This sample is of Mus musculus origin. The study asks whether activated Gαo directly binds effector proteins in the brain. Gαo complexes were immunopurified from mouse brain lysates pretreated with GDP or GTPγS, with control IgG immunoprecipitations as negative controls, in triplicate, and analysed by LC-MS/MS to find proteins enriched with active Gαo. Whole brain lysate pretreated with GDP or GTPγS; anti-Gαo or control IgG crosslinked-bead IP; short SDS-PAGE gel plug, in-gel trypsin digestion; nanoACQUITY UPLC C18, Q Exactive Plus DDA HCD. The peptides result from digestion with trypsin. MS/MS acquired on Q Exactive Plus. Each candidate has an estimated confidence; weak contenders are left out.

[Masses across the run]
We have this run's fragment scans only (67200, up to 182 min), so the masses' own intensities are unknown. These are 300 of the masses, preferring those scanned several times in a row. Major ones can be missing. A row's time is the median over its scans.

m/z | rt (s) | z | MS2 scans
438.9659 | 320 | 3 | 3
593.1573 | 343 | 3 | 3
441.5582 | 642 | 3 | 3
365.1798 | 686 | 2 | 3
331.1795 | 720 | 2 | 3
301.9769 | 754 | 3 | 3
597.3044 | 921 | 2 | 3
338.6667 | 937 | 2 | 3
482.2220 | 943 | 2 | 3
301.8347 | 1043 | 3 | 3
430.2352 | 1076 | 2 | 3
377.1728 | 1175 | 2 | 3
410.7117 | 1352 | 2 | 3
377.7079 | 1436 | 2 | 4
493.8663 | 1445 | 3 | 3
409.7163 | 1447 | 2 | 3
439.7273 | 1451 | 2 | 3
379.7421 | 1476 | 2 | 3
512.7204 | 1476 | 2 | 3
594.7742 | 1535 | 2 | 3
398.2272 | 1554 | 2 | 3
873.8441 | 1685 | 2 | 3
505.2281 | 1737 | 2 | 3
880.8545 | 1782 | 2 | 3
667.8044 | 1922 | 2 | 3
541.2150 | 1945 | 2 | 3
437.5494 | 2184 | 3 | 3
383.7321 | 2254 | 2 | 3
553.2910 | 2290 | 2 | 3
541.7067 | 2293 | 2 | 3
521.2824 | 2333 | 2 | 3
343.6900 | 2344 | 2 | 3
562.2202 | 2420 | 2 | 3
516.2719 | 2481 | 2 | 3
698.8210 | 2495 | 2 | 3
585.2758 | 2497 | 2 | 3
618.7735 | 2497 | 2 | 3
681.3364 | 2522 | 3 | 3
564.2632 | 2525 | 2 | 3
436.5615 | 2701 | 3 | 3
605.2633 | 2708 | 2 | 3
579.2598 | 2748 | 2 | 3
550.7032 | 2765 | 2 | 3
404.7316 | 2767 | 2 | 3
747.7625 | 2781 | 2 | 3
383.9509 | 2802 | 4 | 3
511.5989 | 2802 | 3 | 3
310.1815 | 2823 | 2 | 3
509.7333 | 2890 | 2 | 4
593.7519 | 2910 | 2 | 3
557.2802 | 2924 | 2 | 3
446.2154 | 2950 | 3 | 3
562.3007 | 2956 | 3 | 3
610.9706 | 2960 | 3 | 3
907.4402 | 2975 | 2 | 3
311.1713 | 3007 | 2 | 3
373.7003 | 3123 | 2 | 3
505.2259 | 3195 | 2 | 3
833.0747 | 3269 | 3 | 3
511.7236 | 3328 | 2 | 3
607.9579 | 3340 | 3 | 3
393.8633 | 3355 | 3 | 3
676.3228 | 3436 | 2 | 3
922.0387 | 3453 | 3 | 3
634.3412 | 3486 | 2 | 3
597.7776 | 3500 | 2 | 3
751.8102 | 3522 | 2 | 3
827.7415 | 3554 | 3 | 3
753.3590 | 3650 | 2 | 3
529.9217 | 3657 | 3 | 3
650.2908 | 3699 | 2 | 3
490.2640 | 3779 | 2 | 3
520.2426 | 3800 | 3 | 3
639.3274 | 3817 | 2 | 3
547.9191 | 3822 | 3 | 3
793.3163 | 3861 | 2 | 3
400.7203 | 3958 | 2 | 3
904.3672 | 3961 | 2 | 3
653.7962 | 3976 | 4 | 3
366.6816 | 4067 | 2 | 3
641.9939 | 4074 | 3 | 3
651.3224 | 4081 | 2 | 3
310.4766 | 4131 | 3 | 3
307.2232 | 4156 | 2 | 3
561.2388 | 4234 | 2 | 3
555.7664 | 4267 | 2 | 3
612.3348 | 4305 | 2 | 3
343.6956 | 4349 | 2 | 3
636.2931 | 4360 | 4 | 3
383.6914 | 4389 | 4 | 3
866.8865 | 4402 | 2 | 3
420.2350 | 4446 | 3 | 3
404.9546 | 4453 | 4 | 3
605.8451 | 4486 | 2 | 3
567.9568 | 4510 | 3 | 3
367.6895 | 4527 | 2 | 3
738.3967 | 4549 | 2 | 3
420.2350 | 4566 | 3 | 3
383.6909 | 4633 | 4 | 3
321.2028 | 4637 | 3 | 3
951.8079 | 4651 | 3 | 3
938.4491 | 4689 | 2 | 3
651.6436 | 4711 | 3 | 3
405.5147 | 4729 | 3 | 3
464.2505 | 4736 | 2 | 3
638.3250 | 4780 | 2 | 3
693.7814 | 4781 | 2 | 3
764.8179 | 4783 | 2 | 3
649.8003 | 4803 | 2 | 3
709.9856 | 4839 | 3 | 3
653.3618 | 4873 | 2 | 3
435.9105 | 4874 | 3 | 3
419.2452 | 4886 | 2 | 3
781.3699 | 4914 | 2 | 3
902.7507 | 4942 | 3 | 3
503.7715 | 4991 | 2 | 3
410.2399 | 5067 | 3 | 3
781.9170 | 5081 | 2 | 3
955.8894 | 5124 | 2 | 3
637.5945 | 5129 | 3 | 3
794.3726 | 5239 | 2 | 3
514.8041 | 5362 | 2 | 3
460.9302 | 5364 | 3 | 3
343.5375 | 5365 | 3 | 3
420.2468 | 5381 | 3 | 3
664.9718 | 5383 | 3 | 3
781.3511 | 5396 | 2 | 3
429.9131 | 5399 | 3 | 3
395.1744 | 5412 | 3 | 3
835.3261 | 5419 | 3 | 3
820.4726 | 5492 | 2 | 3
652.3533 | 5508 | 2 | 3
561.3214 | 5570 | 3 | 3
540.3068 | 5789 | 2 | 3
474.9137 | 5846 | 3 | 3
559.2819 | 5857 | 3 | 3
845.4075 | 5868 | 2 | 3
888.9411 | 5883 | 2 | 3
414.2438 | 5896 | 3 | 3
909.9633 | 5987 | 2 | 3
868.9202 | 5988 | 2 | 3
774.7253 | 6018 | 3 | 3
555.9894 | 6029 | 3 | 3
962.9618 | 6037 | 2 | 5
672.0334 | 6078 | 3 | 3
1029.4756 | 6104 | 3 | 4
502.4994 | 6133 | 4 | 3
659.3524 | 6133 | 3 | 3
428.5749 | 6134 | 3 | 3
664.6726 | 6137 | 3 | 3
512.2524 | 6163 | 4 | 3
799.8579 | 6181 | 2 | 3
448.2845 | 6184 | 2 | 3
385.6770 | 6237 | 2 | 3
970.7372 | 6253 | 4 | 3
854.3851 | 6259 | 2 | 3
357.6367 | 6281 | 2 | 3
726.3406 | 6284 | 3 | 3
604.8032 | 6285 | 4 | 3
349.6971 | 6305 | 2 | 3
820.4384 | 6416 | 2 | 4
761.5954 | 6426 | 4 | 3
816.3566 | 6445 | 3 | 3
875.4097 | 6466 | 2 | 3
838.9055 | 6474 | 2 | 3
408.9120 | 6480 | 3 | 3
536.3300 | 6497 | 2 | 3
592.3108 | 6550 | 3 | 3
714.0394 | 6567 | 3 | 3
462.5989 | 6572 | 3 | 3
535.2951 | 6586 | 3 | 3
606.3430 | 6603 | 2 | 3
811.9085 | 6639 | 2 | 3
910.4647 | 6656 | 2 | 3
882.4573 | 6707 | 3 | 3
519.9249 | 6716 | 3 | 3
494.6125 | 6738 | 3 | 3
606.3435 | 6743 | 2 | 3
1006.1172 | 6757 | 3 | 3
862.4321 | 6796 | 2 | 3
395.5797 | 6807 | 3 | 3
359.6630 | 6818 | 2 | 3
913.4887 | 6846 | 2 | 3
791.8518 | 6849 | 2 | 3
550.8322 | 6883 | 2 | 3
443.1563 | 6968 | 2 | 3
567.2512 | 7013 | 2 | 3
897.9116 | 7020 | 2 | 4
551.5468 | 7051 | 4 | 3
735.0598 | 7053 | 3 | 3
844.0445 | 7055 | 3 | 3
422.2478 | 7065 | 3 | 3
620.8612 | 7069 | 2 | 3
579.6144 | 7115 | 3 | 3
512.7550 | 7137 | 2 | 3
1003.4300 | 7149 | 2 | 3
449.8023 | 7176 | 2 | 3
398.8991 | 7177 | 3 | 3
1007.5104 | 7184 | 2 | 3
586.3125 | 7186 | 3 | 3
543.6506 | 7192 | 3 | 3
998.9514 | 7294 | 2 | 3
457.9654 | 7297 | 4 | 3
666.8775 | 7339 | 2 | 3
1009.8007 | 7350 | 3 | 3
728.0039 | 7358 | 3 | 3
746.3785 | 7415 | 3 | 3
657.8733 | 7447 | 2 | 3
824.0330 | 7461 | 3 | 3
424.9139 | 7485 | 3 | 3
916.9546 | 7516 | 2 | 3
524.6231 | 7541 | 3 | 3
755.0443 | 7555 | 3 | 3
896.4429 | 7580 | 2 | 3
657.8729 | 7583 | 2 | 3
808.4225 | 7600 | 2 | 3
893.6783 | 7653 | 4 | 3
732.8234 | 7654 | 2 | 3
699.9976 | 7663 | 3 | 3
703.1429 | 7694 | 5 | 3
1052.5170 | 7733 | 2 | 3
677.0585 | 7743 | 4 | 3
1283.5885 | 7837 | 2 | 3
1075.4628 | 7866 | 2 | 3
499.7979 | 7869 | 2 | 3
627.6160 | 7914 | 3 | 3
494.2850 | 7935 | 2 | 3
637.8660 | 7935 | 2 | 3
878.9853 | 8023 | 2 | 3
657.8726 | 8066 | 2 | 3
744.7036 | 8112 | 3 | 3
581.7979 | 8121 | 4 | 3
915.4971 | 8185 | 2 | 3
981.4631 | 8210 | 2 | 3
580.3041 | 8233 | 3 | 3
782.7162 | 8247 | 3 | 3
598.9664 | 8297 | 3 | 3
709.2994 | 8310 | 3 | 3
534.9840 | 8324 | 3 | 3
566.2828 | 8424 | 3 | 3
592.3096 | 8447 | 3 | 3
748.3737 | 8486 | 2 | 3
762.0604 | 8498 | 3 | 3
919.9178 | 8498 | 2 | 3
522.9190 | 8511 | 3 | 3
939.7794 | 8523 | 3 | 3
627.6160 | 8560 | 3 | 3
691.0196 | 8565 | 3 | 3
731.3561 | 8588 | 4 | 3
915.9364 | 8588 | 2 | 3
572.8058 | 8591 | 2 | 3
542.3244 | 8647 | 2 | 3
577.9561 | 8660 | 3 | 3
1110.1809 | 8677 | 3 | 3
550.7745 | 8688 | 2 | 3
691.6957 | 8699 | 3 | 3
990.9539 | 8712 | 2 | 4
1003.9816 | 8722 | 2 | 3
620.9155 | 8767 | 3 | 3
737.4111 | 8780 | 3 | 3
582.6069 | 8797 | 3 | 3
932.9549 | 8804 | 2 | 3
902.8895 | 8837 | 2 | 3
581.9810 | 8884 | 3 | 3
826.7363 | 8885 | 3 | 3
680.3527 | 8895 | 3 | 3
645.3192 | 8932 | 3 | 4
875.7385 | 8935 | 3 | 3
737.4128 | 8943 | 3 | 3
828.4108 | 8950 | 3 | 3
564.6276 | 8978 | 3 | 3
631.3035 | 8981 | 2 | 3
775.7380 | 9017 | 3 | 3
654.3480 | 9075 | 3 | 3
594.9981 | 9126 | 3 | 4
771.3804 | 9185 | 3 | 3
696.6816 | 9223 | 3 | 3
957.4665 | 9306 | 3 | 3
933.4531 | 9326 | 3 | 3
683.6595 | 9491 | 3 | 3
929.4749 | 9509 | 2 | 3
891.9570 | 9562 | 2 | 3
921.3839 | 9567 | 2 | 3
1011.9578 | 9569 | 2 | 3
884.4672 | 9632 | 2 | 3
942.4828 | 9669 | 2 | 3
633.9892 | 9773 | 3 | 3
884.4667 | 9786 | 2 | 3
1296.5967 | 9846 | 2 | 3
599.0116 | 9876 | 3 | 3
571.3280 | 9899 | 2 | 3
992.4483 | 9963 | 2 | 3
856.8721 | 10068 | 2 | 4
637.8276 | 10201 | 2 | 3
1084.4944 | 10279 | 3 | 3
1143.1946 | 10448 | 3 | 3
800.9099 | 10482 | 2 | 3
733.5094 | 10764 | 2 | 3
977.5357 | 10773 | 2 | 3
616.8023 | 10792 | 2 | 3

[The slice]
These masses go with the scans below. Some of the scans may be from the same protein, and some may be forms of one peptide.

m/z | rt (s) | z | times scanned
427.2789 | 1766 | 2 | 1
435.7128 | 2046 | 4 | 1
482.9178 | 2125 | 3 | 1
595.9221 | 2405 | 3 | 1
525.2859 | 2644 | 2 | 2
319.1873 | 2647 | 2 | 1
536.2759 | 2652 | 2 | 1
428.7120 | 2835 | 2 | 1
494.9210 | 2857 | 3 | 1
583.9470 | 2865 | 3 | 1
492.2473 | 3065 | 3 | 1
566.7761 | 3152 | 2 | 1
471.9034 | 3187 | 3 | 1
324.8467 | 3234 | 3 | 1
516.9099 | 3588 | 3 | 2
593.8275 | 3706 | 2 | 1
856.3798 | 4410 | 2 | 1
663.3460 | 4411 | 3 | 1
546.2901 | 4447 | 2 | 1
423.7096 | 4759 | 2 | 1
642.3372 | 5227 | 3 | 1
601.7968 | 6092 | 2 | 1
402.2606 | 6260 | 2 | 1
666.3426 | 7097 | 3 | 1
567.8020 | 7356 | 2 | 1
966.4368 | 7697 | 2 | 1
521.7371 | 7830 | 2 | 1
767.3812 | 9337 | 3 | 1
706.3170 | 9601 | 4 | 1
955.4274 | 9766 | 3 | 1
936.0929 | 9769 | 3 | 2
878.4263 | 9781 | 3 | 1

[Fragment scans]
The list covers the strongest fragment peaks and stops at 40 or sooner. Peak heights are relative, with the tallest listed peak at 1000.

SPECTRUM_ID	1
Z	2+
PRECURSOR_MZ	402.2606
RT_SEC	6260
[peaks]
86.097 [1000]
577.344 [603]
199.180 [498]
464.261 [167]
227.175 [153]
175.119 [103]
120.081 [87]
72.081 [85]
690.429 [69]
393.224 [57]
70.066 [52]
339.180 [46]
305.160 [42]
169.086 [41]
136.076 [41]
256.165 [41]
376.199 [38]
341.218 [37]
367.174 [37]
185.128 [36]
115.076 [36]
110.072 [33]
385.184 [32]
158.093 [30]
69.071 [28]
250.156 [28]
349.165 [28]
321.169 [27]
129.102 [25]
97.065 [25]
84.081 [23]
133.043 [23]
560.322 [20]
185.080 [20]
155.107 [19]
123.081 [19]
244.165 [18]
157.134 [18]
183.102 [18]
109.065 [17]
Assigned peaks: 175.12 (y1), 393.22 (y3), 464.26 (y4), 577.34 (y5), 690.43 (y6), 227.18 (b2), 158.09 (y1-NH3), 305.16 (y2-NH3), 376.20 (y3-NH3), 560.32 (y5-NH3), 199.18 (a2), 157.13 (int LA-CO), 185.13 (int LA), 256.17 (int LAA), 86.10 (immonium L/I), 120.08 (immonium F)
Suggested sequence: IILAAFR
Match probability: 0.99
Source protein: V-type proton ATPase subunit H (Atp6v1h, Q8BVE3)

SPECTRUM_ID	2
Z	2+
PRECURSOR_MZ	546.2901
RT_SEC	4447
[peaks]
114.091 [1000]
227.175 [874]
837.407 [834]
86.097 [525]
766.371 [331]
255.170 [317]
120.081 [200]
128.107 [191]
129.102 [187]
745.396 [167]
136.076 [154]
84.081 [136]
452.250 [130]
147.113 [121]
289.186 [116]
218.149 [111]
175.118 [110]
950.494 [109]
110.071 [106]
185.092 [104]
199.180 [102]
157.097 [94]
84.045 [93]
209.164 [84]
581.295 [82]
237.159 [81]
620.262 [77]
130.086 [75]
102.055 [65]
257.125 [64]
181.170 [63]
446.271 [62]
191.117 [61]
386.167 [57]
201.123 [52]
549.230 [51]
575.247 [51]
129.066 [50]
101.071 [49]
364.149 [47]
Assigned peaks: 147.11 (y1), 218.15 (y2), 289.19 (y3), 452.25 (y4), 581.30 (y5), 766.37 (y7), 837.41 (y8), 950.49 (y9), 255.17 (b2), 129.10 (y1-H2O), 130.09 (y1-NH3), 201.12 (y2-NH3), 237.16 (b2-H2O), 114.09 (a1), 227.18 (a2), 129.07 (int AG), 257.13 (int AGQ), 364.15 (int EYA), 386.17 (int AGQE), 84.05 (immonium E-H2O), 84.08 (immonium K-NH3), 86.10 (immonium L/I), 101.07 (immonium Q), 102.06 (immonium E), 136.08 (immonium Y)
Suggested sequence: [+42.0106]-VLAGQEYAAK
Match probability: 0.85
Source protein: Calcium/calmodulin-dependent protein kinase type II subunit alpha (Camk2a, P11798)

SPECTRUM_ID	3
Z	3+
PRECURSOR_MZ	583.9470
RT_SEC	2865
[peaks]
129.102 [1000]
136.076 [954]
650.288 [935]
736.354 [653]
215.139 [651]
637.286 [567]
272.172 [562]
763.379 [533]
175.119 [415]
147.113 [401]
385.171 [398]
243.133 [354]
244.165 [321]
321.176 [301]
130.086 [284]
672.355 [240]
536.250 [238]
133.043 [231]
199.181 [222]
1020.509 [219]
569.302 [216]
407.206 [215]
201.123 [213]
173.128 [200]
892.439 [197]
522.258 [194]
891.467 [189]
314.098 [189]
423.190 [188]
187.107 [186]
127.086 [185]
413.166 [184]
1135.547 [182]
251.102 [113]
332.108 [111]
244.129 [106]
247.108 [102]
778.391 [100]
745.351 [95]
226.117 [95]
Assigned peaks: 175.12 (y1), 407.21 (y3), 536.25 (y4), 650.29 (y5), 763.38 (y6), 891.47 (y7), 1020.51 (y8), 1135.55 (y9), 243.13 (b2), 745.35 (y12-H2O++), 215.14 (a2)
Suggested sequence: LEEDKDEKINEMTR
Match probability: 0.99
Source protein: Ankycorbin (Rai14, Q9EP71)

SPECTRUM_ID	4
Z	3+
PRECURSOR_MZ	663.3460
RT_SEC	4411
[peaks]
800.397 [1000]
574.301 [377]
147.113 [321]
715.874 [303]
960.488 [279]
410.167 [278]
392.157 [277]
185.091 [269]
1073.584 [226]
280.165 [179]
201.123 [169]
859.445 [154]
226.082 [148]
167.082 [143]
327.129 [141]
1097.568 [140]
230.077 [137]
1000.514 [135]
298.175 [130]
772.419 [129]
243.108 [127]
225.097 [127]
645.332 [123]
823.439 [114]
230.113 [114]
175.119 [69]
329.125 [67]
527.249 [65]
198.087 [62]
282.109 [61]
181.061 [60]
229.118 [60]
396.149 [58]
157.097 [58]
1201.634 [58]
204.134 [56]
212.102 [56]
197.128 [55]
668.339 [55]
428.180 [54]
Assigned peaks: 147.11 (y1), 574.30 (y5), 859.45 (y7), 960.49 (y8), 1073.58 (y9), 1201.63 (y10), 715.87 (y13++), 772.42 (y14++), 243.11 (b2), 225.10 (b2-H2O), 226.08 (b2-NH3), 327.13 (b3-NH3), 428.18 (b4-NH3), 668.34 (b7-H2O), 212.10 (int GAT-H2O), 230.11 (int GAT), 329.13 (int PAC[+57.0215])
Suggested sequence: QNTTLGATQLTERPAC[+57.0215]VK
Match probability: 0.99
Source protein: Phosphatidylinositol 4-kinase alpha (Pi4ka, E9Q3L2)

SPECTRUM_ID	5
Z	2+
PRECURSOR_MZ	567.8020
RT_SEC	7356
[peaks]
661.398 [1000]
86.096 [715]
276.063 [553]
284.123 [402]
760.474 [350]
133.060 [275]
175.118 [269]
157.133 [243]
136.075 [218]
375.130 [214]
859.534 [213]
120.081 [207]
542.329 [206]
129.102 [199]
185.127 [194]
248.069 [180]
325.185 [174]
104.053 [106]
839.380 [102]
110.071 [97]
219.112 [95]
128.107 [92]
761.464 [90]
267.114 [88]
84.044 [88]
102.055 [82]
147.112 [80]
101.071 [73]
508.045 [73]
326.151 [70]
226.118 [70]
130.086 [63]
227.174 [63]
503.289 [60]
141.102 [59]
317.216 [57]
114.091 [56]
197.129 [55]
Assigned peaks: 175.12 (y1), 661.40 (y5), 859.53 (y7), 276.06 (b2), 375.13 (b3), 248.07 (a2), 197.13 (int VP), 227.17 (int LL), 86.10 (immonium L/I), 136.08 (immonium Y)
Suggested sequence: DC[+57.0215]VVPYLLR
Match probability: 0.98
Source protein: Phosphatidylinositol 4-kinase alpha (Pi4ka, E9Q3L2)

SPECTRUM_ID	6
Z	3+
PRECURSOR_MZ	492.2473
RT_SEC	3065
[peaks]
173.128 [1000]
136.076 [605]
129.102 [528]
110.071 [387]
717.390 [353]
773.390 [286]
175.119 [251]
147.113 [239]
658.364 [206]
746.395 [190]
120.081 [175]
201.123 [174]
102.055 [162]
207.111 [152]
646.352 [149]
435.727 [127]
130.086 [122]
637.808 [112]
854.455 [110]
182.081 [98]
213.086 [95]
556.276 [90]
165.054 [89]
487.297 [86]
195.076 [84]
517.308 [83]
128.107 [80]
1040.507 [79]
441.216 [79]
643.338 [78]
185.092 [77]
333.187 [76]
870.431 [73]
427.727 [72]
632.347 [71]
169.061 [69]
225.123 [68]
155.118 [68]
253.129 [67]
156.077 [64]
Assigned peaks: 175.12 (y1), 333.19 (y3), 517.31 (y5), 646.35 (y6), 717.39 (y7), 854.46 (y8), 427.73 (y8++), 1040.51 (y10), 556.28 (y11++), 637.81 (y12++), 201.12 (b2), 173.13 (a2), 102.06 (immonium E), 110.07 (immonium H), 136.08 (immonium Y)
Suggested sequence: TVYAGEHAEAIASR
Match probability: 0.99
Source protein: Spectrin beta chain (Sptbn4, E9PX29)

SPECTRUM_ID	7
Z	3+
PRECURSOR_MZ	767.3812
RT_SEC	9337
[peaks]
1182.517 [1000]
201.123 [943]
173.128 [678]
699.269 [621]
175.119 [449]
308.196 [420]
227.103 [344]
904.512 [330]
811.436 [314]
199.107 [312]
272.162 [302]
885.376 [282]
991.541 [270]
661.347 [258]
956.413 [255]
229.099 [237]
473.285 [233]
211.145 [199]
Assigned peaks: 175.12 (y1), 699.27 (y5), 885.38 (y7), 956.41 (y8), 1182.52 (y10), 201.12 (b2), 272.16 (b3), 811.44 (b8), 173.13 (a2), 199.11 (int TP), 211.15 (int PL), 227.10 (int PE), 308.20 (int PPL)
Suggested sequence: SLAMTPPLPPLPEASVYDMDR
Match probability: 0.90
Source protein: Sorbin and SH3 domain containing 1 (Sorbs1, A0A5F8MPJ2)

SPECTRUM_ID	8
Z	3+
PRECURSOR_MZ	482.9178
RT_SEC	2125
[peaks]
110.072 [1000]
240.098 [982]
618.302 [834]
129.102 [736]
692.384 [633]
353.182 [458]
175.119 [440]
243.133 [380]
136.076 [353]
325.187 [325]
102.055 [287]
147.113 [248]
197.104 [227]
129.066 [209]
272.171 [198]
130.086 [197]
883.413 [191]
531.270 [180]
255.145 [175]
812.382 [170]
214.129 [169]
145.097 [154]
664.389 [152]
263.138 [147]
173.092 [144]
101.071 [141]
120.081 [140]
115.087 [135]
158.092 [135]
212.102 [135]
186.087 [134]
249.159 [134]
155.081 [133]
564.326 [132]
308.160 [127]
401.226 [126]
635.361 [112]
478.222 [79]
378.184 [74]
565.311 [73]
Assigned peaks: 175.12 (y1), 272.17 (y2), 531.27 (y4), 618.30 (y5), 378.18 (y6++), 812.38 (y7), 883.41 (y8), 214.13 (b2), 564.33 (b6), 635.36 (b7), 692.38 (b8), 158.09 (y1-NH3), 255.15 (y2-NH3), 197.10 (b2-NH3), 664.39 (a8), 129.07 (int AG), 155.08 (int PG), 325.19 (int GPVA), 101.07 (immonium Q), 110.07 (immonium H)
Suggested sequence: GRPGPVAGHSQMPR
Match probability: 0.99
Source protein: Protein transport protein Sec31A (Sec31a, Q3UPL0)

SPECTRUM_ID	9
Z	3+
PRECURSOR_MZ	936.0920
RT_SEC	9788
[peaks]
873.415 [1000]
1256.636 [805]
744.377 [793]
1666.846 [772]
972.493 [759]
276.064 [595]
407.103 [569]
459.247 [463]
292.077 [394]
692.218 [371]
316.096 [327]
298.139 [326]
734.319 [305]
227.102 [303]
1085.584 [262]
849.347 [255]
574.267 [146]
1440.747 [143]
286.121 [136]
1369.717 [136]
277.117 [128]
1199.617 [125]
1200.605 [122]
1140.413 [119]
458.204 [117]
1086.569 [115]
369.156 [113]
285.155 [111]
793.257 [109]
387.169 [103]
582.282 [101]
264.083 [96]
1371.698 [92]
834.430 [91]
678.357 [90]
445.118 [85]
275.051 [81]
Assigned peaks: 459.25 (y3), 574.27 (y4), 744.38 (y6), 873.42 (y7), 972.49 (y8), 1085.58 (y9), 1199.62 (y10), 1256.64 (y11), 1369.72 (y12), 1440.75 (y13), 1666.85 (y15), 1200.61 (y22++), 292.08 (b2), 407.10 (b3), 692.22 (b6), 793.26 (b7), 1140.41 (b10), 264.08 (a2), 227.10 (int EP), 276.06 (int C[+57.0215]D), 277.12 (int FE), 285.16 (int LGN), 286.12 (int PGM), 298.14 (int PEA), 387.17 (int PGMT), 458.20 (int PGMTA), 582.28 (int PEALGN)
Suggested sequence: MC[+57.0215]DPGMTAFEPEALGNLVEGLDFHR
Match probability: 0.99
Source protein: Calcium/calmodulin-dependent protein kinase type II subunit alpha (Camk2a, P11798)

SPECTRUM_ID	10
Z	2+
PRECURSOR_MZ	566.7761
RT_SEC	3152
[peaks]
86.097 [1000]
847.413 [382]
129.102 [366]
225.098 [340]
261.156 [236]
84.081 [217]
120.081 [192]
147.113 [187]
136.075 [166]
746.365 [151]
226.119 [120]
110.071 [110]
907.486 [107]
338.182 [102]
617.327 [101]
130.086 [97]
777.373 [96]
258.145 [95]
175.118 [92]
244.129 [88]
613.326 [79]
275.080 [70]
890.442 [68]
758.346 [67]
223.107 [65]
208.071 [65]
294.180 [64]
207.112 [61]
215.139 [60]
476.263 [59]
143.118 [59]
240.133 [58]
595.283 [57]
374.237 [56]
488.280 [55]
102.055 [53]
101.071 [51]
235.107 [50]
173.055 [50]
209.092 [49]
Assigned peaks: 147.11 (y1), 261.16 (y2), 374.24 (y3), 488.28 (y4), 129.10 (y1-H2O), 130.09 (y1-NH3), 244.13 (y2-NH3), 84.08 (immonium K-NH3), 86.10 (immonium L/I), 102.06 (immonium E)
Suggested sequence: DVVDESNINK
Match probability: 0.80
Source protein: Neurofibromin (Nf1, Q04690), if the peptide is right

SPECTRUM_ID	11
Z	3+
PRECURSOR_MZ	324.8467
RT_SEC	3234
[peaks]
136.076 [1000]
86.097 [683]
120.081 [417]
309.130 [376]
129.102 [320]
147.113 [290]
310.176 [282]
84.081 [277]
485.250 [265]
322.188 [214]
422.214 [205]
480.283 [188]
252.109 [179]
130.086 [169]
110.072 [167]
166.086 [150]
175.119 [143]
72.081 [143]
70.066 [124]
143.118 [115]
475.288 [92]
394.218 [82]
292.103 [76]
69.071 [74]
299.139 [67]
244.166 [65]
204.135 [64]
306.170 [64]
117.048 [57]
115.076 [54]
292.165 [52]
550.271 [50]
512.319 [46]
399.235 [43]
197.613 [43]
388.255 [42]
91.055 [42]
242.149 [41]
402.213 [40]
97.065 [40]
Assigned peaks: 147.11 (y1), 310.18 (y2), 480.28 (y4), 252.11 (b2), 309.13 (b3), 422.21 (b4), 550.27 (b6), 129.10 (y1-H2O), 130.09 (y1-NH3), 292.17 (y2-H2O), 292.10 (b3-NH3), 394.22 (a4), 242.15 (int GIA), 84.08 (immonium K-NH3), 86.10 (immonium L/I), 110.07 (immonium H), 136.08 (immonium Y)
Suggested sequence: NHGIAGLYK
Match probability: 0.99
Source protein: Mitochondrial glutamate carrier 1 (Slc25a22, Q9D6M3)

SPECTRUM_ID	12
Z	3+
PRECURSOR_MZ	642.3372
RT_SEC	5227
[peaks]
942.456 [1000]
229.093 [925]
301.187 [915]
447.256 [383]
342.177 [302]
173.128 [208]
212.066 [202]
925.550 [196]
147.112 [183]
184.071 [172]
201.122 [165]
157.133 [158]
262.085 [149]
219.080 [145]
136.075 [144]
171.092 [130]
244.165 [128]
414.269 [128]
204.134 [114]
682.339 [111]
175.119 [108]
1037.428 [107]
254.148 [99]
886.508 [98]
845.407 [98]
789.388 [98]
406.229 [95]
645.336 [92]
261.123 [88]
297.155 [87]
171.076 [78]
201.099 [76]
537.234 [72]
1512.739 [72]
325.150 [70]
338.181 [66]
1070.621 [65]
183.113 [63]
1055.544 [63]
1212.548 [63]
Assigned peaks: 147.11 (y1), 204.13 (y2), 301.19 (y3), 414.27 (y4), 201.12 (b2), 183.11 (b2-H2O), 173.13 (a2)
Suggested sequence: ISVTNEHSESTLNVLPGK
Match probability: 0.90
Source protein: Phosphatidylinositol 4-kinase alpha (Pi4ka, E9Q3L2)

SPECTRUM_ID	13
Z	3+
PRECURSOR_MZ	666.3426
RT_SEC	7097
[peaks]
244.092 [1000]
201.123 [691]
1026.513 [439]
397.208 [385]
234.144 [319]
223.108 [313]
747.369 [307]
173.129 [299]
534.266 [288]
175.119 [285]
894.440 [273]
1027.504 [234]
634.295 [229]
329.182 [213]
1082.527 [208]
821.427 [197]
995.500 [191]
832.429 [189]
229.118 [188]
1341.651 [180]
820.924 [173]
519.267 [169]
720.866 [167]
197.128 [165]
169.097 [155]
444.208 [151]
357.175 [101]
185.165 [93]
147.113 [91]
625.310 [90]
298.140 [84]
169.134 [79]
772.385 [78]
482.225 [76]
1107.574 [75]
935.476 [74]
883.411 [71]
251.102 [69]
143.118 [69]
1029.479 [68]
Assigned peaks: 147.11 (y1), 234.14 (y2), 397.21 (y3), 534.27 (y4), 832.43 (y7), 1026.51 (y9), 1341.65 (y12), 720.87 (y13++), 820.92 (y15++), 244.09 (b3), 357.18 (b4), 444.21 (b5), 329.18 (a4), 173.13 (int LS-CO), 201.12 (int LS), 223.11 (int YS-CO), 229.12 (int DL), 251.10 (int YS), 821.43 (y15++ 13C)
Suggested sequence: GADLSLVDSLGHNALHYSK
Match probability: 0.99
Source protein: Ankycorbin (Rai14, Q9EP71)

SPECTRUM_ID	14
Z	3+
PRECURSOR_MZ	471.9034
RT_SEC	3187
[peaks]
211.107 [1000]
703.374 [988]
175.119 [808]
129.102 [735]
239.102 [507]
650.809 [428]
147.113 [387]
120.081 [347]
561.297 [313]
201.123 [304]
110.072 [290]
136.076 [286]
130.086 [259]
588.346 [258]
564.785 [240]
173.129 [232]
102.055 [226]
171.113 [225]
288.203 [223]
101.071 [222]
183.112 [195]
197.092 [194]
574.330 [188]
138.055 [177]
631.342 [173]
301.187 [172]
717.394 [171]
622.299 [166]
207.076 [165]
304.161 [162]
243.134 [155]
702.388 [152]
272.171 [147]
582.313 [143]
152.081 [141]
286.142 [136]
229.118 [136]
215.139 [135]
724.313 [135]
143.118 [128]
Assigned peaks: 175.12 (y1), 304.16 (y2), 564.79 (y9++), 622.30 (y10++), 650.81 (y11++), 171.11 (b2), 286.14 (b3), 143.12 (a2), 102.06 (immonium E)
Suggested sequence: LGDLEEAPERER
Match probability: 0.90
Source protein: Sodium-dependent phosphate transporter 1 (Slc20a1, Q61609)

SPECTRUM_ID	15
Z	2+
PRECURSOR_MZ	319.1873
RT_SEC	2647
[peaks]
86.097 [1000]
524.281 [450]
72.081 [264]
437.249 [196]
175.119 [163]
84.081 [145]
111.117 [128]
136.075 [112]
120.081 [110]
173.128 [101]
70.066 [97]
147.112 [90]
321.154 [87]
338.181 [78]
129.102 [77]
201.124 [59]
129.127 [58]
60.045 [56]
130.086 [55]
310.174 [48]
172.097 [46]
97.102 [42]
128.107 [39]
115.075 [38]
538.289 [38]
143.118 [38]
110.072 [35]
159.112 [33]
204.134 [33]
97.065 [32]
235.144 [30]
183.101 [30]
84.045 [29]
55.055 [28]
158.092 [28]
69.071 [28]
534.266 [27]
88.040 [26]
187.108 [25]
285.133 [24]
Assigned peaks: none made
Suggested sequence: no peptide assigned

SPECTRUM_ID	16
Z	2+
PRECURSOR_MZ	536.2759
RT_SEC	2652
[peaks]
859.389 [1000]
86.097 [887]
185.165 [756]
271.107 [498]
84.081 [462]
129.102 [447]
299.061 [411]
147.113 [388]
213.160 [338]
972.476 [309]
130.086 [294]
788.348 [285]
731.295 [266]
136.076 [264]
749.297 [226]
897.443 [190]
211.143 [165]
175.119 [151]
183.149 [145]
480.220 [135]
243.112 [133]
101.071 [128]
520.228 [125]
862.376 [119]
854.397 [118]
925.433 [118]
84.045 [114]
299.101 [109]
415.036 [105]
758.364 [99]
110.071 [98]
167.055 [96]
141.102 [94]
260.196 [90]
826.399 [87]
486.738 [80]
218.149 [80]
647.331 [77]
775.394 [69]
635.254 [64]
Assigned peaks: 147.11 (y1), 218.15 (y2), 788.35 (y7), 859.39 (y8), 972.48 (y9), 486.74 (y9++), 213.16 (b2), 854.40 (b8), 925.43 (b9), 129.10 (y1-H2O), 130.09 (y1-NH3), 185.17 (a2), 826.40 (a8), 897.44 (a9), 84.05 (immonium Q-NH3), 84.08 (immonium K-NH3), 86.10 (immonium L/I), 101.07 (immonium Q), 136.08 (immonium Y)
Suggested sequence: VLAGQEYAAK + a sodium ion in place of a proton (+21.982 Da) (site open)
Match probability: 0.90
Source protein: Calcium/calmodulin-dependent protein kinase type II subunit alpha (Camk2a, P11798)

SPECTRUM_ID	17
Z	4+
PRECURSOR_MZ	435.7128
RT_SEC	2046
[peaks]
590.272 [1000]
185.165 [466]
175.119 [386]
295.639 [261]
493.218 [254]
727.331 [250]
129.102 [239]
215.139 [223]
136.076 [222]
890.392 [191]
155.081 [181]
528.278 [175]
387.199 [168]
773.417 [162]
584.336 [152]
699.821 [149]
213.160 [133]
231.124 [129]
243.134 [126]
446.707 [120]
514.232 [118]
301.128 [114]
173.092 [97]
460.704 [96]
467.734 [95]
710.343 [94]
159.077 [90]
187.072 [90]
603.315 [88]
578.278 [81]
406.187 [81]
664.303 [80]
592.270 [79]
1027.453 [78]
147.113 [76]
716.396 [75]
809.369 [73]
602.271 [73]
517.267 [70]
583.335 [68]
Assigned peaks: 175.12 (y1), 406.19 (y3), 493.22 (y4), 590.27 (y5), 295.64 (y5++), 727.33 (y6), 890.39 (y7), 1027.45 (y8), 514.23 (y8++), 578.28 (y9++), 664.30 (y11++), 699.82 (y12++), 213.16 (b2), 185.17 (a2), 215.14 (int LE-CO), 243.13 (int LE), 301.13 (int HY), 136.08 (immonium Y)
Suggested sequence: VLEAGDKHYHPSC[+57.0215]AR
Match probability: 0.99
Source protein: Actin-binding LIM protein 1 (Ablim1, Q8K4G5)

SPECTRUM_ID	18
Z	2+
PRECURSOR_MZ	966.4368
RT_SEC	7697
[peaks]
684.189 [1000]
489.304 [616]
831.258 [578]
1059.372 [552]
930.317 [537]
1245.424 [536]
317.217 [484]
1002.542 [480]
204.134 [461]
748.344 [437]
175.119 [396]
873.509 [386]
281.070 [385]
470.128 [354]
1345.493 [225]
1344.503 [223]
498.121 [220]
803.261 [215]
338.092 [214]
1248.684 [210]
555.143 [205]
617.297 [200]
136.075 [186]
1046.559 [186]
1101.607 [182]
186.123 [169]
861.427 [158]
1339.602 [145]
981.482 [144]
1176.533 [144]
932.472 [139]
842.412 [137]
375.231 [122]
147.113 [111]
Assigned peaks: 147.11 (y1), 204.13 (y2), 317.22 (y3), 489.30 (y5), 873.51 (y9), 1002.54 (y10), 1101.61 (y11), 1248.68 (y12), 281.07 (b2), 338.09 (b3), 498.12 (b4), 555.14 (b5), 684.19 (b6), 831.26 (b7), 930.32 (b8), 1059.37 (b9), 1245.42 (b11), 1344.50 (b12), 186.12 (y2-H2O), 470.13 (a4), 803.26 (a7)
Suggested sequence: C[+39.9949]HGC[+57.0215]GEFVEGEVVTALGK
Match probability: 0.75
Source protein: Actin-binding LIM protein 1 (Ablim1, Q8K4G5), if the peptide is right

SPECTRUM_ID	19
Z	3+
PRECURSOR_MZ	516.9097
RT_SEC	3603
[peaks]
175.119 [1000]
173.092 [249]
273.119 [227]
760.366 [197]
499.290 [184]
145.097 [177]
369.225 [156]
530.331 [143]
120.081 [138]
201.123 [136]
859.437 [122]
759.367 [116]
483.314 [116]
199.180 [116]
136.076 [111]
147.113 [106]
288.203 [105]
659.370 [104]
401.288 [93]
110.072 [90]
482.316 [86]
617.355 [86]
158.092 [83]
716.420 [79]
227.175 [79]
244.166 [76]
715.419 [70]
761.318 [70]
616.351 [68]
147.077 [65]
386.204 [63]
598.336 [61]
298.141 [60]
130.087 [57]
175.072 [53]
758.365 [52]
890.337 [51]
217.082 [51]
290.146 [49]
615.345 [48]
Assigned peaks: 175.12 (y1), 288.20 (y2), 401.29 (y3), 530.33 (y4), 659.37 (y5), 175.07 (b2), 761.32 (b7), 890.34 (b8), 158.09 (y1-NH3), 386.20 (y6-NH3++), 147.08 (a2)
Suggested sequence: SSGREEDEEELLR
Match probability: 0.99
Source protein: Actin-binding LIM protein 1 (Ablim1, Q8K4G5)

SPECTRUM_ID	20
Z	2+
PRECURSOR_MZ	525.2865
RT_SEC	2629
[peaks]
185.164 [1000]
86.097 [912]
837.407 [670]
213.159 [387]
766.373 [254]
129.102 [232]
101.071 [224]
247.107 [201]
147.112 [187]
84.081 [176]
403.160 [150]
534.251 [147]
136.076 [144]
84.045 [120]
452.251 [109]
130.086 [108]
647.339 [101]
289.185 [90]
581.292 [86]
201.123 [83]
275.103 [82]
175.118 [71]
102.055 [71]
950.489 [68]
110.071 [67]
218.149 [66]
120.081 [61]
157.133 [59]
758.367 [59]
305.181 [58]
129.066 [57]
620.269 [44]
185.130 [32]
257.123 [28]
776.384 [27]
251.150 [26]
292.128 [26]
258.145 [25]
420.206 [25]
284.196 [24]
Compared with scan 16, this peptide measures about 21.98 Da lighter. Shared peaks include scan 16's b2, y1 and y2. Moved by the same mass: that scan's y7 to 766.37, y8 to 837.41, y9 to 950.49.
Assigned peaks: 147.11 (y1), 218.15 (y2), 289.19 (y3), 452.25 (y4), 581.29 (y5), 766.37 (y7), 837.41 (y8), 950.49 (y9), 213.16 (b2), 284.20 (b3), 129.10 (y1-H2O), 130.09 (y1-NH3), 201.12 (y2-NH3), 185.16 (a2), 129.07 (int AG), 157.13 (int LA-CO), 185.13 (int LA), 257.12 (int AGQ), 84.05 (immonium E-H2O), 84.08 (immonium K-NH3), 86.10 (immonium L/I), 101.07 (immonium Q), 102.06 (immonium E), 136.08 (immonium Y)
Suggested sequence: VLAGQEYAAK
Match probability: 0.99
Source protein: Calcium/calmodulin-dependent protein kinase type II subunit alpha (Camk2a, P11798)

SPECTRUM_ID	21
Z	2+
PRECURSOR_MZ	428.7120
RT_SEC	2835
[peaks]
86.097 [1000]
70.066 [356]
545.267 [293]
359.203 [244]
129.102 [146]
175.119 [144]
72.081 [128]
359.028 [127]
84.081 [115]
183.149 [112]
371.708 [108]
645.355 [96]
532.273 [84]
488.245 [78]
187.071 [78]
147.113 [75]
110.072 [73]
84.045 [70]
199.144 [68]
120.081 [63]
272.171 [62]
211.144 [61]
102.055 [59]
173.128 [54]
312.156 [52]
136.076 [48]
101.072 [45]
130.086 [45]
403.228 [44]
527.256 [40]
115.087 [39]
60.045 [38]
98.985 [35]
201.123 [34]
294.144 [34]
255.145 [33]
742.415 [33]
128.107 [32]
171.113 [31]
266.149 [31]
Assigned peaks: 175.12 (y1), 272.17 (y2), 359.20 (y3), 488.25 (y4), 545.27 (y5), 312.16 (b3), 255.15 (y2-NH3), 527.26 (y5-H2O), 294.14 (b3-H2O), 84.05 (a1), 171.11 (int LG), 173.13 (int SL-CO), 187.07 (int GE), 201.12 (int SL), 60.05 (immonium S), 70.07 (immonium P), 86.10 (immonium L/I), 101.07 (immonium Q), 102.06 (immonium E)
Suggested sequence: [-17.0265]-QSLGESPR
Match probability: 0.99
Source protein: Actin-binding LIM protein 1 (Ablim1, Q8K4G5)

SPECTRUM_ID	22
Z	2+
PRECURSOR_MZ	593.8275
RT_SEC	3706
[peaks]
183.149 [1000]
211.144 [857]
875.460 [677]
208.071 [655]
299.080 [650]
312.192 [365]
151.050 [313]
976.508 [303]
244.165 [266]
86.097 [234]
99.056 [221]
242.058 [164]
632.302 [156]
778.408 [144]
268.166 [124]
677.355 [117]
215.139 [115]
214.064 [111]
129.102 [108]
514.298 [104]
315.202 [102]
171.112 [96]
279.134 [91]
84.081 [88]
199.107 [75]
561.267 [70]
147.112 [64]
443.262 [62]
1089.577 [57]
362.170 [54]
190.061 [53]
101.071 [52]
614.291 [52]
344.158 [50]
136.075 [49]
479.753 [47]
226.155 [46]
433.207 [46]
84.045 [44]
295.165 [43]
Assigned peaks: 147.11 (y1), 244.17 (y2), 315.20 (y3), 443.26 (y4), 514.30 (y5), 677.36 (y6), 778.41 (y7), 875.46 (y8), 976.51 (y9), 211.14 (b2), 312.19 (b3), 129.10 (y1-H2O), 226.16 (y2-H2O), 479.75 (y9-H2O++), 183.15 (a2), 171.11 (int TP-CO), 199.11 (int TP), 215.14 (int LT), 344.16 (int PTY-H2O), 362.17 (int PTY), 433.21 (int PTYA), 561.27 (int PTYAQ), 632.30 (int PTYAQA), 84.05 (immonium Q-NH3), 84.08 (immonium K-NH3), 86.10 (immonium L/I), 101.07 (immonium Q), 136.08 (immonium Y)
Suggested sequence: PLTPTYAQAPK
Match probability: 0.99
Source protein: Actin-binding LIM protein 1 (Ablim1, Q8K4G5)

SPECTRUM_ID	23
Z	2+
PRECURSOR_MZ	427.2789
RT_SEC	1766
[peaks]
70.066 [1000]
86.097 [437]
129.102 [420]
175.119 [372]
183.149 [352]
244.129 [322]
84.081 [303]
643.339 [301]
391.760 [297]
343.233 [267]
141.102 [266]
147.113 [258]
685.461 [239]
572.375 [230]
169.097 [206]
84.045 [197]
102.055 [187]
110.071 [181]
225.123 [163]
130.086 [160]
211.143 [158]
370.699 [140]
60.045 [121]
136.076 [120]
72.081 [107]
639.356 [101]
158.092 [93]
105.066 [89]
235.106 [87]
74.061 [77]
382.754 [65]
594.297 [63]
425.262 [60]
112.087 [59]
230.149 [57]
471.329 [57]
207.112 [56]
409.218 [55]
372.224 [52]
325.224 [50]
Assigned peaks: 147.11 (y1), 343.23 (y3), 471.33 (y4), 572.38 (y5), 685.46 (y6), 391.76 (y7++), 169.10 (b2), 129.10 (y1-H2O), 130.09 (y1-NH3), 325.22 (y3-H2O), 382.75 (y7-H2O++), 141.10 (a2), 183.15 (int PL-CO), 211.14 (int PL), 230.15 (int TK), 70.07 (immonium P), 72.08 (immonium V), 74.06 (immonium T), 84.08 (immonium K-NH3), 86.10 (immonium L/I)
Suggested sequence: APLTKPVK
Match probability: 0.99
Source protein: Cell cycle exit and neuronal differentiation protein 1 (Cend1, Q9JKC6)

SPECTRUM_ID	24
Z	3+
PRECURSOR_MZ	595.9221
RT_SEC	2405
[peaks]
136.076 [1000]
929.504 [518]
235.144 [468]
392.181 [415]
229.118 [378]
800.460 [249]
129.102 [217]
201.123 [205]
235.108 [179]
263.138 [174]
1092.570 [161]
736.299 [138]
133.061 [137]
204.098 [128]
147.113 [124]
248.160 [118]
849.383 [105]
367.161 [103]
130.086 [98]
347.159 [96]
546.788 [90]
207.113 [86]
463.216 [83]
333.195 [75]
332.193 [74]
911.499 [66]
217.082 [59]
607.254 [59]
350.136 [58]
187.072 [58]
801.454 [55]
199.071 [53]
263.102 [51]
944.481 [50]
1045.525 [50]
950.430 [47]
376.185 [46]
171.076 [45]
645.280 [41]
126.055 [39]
Assigned peaks: 147.11 (y1), 248.16 (y2), 607.25 (y5), 736.30 (y6), 849.38 (y7), 950.43 (y8), 217.08 (b2), 129.10 (y1-H2O), 130.09 (y1-NH3), 199.07 (b2-H2O)
Suggested sequence: ESSESTNTTIEDEDTK
Match probability: 0.90
Source protein: Calcium/calmodulin-dependent protein kinase type II subunit alpha (Camk2a, P11798)

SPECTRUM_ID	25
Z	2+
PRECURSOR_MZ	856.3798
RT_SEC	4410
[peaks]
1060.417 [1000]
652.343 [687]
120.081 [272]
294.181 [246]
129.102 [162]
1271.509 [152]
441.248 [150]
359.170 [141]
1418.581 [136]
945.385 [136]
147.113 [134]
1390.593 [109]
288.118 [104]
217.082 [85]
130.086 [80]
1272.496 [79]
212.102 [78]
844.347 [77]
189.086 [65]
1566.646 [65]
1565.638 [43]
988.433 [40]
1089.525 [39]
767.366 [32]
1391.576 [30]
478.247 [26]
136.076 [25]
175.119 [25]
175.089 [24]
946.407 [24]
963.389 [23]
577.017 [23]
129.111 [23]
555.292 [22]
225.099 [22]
Assigned peaks: 147.11 (y1), 294.18 (y2), 441.25 (y3), 555.29 (y4), 652.34 (y5), 767.37 (y6), 217.08 (b2), 288.12 (b3), 945.39 (b9), 1060.42 (b10), 1271.51 (b12), 1418.58 (b13), 1565.64 (b14), 129.10 (y1-H2O), 130.09 (y1-NH3), 189.09 (a2), 212.10 (int PN), 359.17 (int PNF), 120.08 (immonium F), 1566.65 (b14 13C)
Suggested sequence: SEAAADREDDPNFFK
Match probability: 0.99
Source protein: Glutamate dehydrogenase 1, mitochondrial (Glud1, P26443)

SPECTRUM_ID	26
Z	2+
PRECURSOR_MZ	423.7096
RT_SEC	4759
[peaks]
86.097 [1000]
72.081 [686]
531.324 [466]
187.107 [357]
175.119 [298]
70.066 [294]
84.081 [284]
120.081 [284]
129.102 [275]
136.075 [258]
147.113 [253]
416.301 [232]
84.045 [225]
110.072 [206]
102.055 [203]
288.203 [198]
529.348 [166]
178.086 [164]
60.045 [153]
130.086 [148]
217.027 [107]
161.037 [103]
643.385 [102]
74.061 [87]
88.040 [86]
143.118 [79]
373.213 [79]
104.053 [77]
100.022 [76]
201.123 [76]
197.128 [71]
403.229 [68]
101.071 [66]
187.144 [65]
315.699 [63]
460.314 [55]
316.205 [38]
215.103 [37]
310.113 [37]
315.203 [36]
Assigned peaks: none made
Suggested sequence: unidentified

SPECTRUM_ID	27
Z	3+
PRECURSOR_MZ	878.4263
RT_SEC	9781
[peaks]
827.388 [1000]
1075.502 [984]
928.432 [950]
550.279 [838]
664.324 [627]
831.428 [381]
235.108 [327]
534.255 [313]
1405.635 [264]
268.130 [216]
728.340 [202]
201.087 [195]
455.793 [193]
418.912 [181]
Assigned peaks: 550.28 (y4), 664.32 (y5), 827.39 (y6), 928.43 (y7), 1075.50 (y8), 235.11 (b2), 534.26 (b5), 831.43 (b8), 201.09 (int AE)
Suggested sequence: YAIGEPTVPSTLAEEFTYNPFMR
Match probability: 0.90
Source protein: Hydroxyacylglutathione hydrolase, mitochondrial (Hagh, Q99KB8)

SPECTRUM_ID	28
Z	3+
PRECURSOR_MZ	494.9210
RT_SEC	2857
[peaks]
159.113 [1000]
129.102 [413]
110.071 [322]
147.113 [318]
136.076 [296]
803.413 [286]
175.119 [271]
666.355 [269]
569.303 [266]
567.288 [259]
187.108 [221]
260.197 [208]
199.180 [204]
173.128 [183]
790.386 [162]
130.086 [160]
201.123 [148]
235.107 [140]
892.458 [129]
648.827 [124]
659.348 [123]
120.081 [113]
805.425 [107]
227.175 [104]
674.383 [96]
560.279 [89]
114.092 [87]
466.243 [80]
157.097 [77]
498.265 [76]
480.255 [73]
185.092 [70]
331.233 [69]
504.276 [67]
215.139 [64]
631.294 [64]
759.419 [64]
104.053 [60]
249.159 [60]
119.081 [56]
Assigned peaks: 175.12 (y1), 480.26 (y4), 567.29 (y5), 666.36 (y6), 803.41 (y7), 648.83 (y11++), 187.11 (b2), 159.11 (a2), 235.11 (int AY), 110.07 (immonium H), 136.08 (immonium Y)
Suggested sequence: SVLENHHVSAAYR
Match probability: 0.99
Source protein: Dual specificity calcium/calmodulin-dependent 3',5'-cyclic nucleotide phosphodiesterase 1A (Pde1a, Q61481)

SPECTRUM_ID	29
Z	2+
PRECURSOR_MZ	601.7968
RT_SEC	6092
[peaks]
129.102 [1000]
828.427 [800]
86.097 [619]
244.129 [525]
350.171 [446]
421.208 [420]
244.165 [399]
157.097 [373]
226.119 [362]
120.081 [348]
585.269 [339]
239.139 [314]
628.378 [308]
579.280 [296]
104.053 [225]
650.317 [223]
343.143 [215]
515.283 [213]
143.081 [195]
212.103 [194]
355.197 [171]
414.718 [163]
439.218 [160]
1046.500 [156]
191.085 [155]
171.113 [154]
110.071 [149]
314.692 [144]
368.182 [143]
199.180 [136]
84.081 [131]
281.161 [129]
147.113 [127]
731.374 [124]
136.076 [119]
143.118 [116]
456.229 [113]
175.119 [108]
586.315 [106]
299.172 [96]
Assigned peaks: 147.11 (y1), 244.17 (y2), 731.37 (y6), 828.43 (y7), 414.72 (y7++), 1046.50 (y9), 157.10 (b2), 244.13 (b3), 355.20 (y3-H2O), 226.12 (b3-H2O), 129.10 (a2), 212.10 (int PN), 343.14 (int MPN), 456.23 (int PNML), 585.27 (int PNMLE), 84.08 (immonium K-NH3), 86.10 (immonium L/I), 104.05 (immonium M)
Suggested sequence: GVSMPNMLEPK
Match probability: 0.99
Source protein: Actin-binding LIM protein 1 (Ablim1, Q8K4G5)

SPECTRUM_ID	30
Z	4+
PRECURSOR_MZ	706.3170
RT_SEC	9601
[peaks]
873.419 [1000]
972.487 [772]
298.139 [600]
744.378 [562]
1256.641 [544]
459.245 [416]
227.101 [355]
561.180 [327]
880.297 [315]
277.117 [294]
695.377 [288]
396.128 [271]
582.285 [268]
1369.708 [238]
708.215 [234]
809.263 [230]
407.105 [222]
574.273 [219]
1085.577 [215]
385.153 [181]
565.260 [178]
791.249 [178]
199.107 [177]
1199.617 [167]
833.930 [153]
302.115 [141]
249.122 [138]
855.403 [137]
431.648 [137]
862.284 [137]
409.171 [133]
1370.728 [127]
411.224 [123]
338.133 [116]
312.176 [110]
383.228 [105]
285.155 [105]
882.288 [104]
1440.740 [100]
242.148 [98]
Relative to scan 9, the neutral mass is about 15.98 Da heavier. The peaks in common include scan 9's y4, y6, y7, y8, y9, y10, y11 and y12. Moved by the same mass: scan 9's b6 to 708.22.
Assigned peaks: 312.18 (y2), 459.25 (y3), 574.27 (y4), 744.38 (y6), 873.42 (y7), 972.49 (y8), 1085.58 (y9), 1199.62 (y10), 1256.64 (y11), 1369.71 (y12), 833.93 (y15++), 407.11 (b3), 561.18 (b5), 708.22 (b6), 809.26 (b7), 880.30 (b8), 855.40 (y7-H2O), 791.25 (b7-H2O), 862.28 (b8-H2O), 199.11 (int EP-CO), 227.10 (int EP), 242.15 (int ALG), 249.12 (int FE-CO), 277.12 (int FE), 285.16 (int LGN), 298.14 (int PEA), 302.12 (int PGM[+15.9949]), 411.22 (int PEAL), 582.29 (int PEALGN)
Suggested sequence: MC[+57.0215]DPGM[+15.9949]TAFEPEALGNLVEGLDFHR
Match probability: 0.85
Not ruled out: M[+15.9949]C[+57.0215]DPGMTAFEPEALGNLVEGLDFHR, 0.15
The site of the modification is ambiguous.
Source protein: Calcium/calmodulin-dependent protein kinase type II subunit alpha (Camk2a, P11798)

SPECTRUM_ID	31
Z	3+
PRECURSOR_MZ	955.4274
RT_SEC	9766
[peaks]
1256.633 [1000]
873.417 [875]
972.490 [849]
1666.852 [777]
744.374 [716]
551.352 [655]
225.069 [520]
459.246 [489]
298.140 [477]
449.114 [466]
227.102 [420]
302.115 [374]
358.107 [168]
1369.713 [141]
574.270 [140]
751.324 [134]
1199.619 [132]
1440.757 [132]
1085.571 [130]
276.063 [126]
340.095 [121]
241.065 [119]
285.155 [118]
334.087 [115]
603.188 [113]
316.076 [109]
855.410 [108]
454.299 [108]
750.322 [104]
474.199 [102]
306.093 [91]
Against scan 30, this peptide measures about 42.02 Da heavier. Recurring here: scan 30's y4, y6, y7, y8, y9, y10, y11 and y12. Moved by the same mass: scan 30's b5 to 603.19.
Assigned peaks: 459.25 (y3), 574.27 (y4), 744.37 (y6), 873.42 (y7), 972.49 (y8), 1085.57 (y9), 1199.62 (y10), 1256.63 (y11), 1369.71 (y12), 1440.76 (y13), 1666.85 (y15), 334.09 (b2), 449.11 (b3), 603.19 (b5), 855.41 (y7-H2O), 316.08 (b2-H2O), 306.09 (a2), 227.10 (int EP), 276.06 (int C[+57.0215]D), 285.16 (int LGN), 298.14 (int PEA), 302.12 (int PGM[+15.9949]), 474.20 (int PGM[+15.9949]TA)
Suggested sequence: [+42.0106]-MC[+57.0215]DPGM[+15.9949]TAFEPEALGNLVEGLDFHR
Match probability: 0.55
Not ruled out: [+42.0106]-MC[+57.0215]DP[+15.9949]GMTAFEPEALGNLVEGLDFHR, 0.30
The site of the modification is ambiguous.
Source protein: Calcium/calmodulin-dependent protein kinase type II subunit alpha (Camk2a, P11798)

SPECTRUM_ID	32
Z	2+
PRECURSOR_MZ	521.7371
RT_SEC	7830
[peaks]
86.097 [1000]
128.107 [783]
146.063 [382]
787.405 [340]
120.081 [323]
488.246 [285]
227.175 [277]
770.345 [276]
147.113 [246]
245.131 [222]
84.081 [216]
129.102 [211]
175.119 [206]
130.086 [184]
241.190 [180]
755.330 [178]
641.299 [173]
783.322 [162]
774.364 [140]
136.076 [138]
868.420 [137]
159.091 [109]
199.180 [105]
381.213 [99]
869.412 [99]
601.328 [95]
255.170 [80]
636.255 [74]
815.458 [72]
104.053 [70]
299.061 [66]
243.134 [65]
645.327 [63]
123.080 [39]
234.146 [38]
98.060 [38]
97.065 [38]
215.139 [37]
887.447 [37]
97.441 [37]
Assigned peaks: 175.12 (y1), 641.30 (y5), 770.35 (y6), 869.41 (y7), 146.06 (a1), 245.13 (a2), 104.05 (immonium M), 120.08 (immonium F)
Suggested sequence: [+26.0157]-M[+15.9949]VEGFFDR
Match probability: 0.75
Source protein: Glutamate dehydrogenase 1, mitochondrial (Glud1, P26443), if the peptide is right

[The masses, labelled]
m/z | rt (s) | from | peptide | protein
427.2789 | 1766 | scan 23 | APLTKPVK | Cend1
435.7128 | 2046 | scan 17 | VLEAGDKHYHPSC[+57.0215]AR | Ablim1
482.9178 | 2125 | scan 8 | GRPGPVAGHSQMPR | Sec31a
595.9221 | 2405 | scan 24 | ESSESTNTTIEDEDTK | Camk2a
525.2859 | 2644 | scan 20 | VLAGQEYAAK | Camk2a
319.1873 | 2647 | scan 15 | no label | -
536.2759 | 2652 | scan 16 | VLAGQEYAAK, carrying a sodium ion in place of a proton (+21.982 Da) at an undetermined site | Camk2a
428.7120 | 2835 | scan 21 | [-17.0265]-QSLGESPR | Ablim1
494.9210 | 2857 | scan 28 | SVLENHHVSAAYR | Pde1a
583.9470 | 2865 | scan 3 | LEEDKDEKINEMTR | Rai14
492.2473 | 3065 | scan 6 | TVYAGEHAEAIASR | Sptbn4
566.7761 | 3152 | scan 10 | DVVDESNINK (uncertain) | Nf1, if the peptide is right
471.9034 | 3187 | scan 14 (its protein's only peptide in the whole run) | LGDLEEAPERER | Slc20a1 (rests on one peptide)
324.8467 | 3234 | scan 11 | NHGIAGLYK | Slc25a22
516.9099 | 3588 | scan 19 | SSGREEDEEELLR | Ablim1
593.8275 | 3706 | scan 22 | PLTPTYAQAPK | Ablim1
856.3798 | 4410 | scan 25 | SEAAADREDDPNFFK | Glud1
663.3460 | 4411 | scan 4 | QNTTLGATQLTERPAC[+57.0215]VK | Pi4ka
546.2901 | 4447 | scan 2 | [+42.0106]-VLAGQEYAAK | Camk2a
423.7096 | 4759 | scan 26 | no label | -
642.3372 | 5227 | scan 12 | ISVTNEHSESTLNVLPGK | Pi4ka
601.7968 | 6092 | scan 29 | GVSMPNMLEPK | Ablim1
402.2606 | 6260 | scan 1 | IILAAFR | Atp6v1h
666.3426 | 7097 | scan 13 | GADLSLVDSLGHNALHYSK | Rai14
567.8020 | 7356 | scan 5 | DC[+57.0215]VVPYLLR | Pi4ka
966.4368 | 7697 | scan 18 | C[+39.9949]HGC[+57.0215]GEFVEGEVVTALGK (uncertain) | Ablim1, if the peptide is right
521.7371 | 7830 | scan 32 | [+26.0157]-M[+15.9949]VEGFFDR (uncertain) | Glud1, if the peptide is right
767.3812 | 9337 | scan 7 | SLAMTPPLPPLPEASVYDMDR | Sorbs1
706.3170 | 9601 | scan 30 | MC[+57.0215]DPGM[+15.9949]TAFEPEALGNLVEGLDFHR (site uncertain) | Camk2a
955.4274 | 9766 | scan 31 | [+42.0106]-MC[+57.0215]DPGM[+15.9949]TAFEPEALGNLVEGLDFHR (site uncertain) | Camk2a
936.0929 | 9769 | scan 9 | MC[+57.0215]DPGMTAFEPEALGNLVEGLDFHR | Camk2a
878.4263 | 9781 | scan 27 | YAIGEPTVPSTLAEEFTYNPFMR | Hagh

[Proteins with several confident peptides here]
- Scans 2, 9, 16, 20, 24, 30 and 31: 3 peptides of Calcium/calmodulin-dependent protein kinase type II subunit alpha (Camk2a, P11798). These scans cover residues 33-42, 329-344 and 372-396 of its 478 residues.
- Scans 3 and 13: 2 peptides of Ankycorbin (Rai14, Q9EP71). These scans cover residues 208-226 and 875-888 of its 979 residues.
- Scans 4, 5 and 12: 3 peptides of Phosphatidylinositol 4-kinase alpha (Pi4ka, E9Q3L2). These scans cover residues 97-105, 541-558 and 1119-1136 of its 2105 residues.
- Scans 17, 19, 21, 22 and 29: 5 peptides of Actin-binding LIM protein 1 (Ablim1, Q8K4G5). These scans cover residues 296-310, 465-472, 584-594, 670-682 and 787-797 of its 861 residues. Scan 18 may belong here too.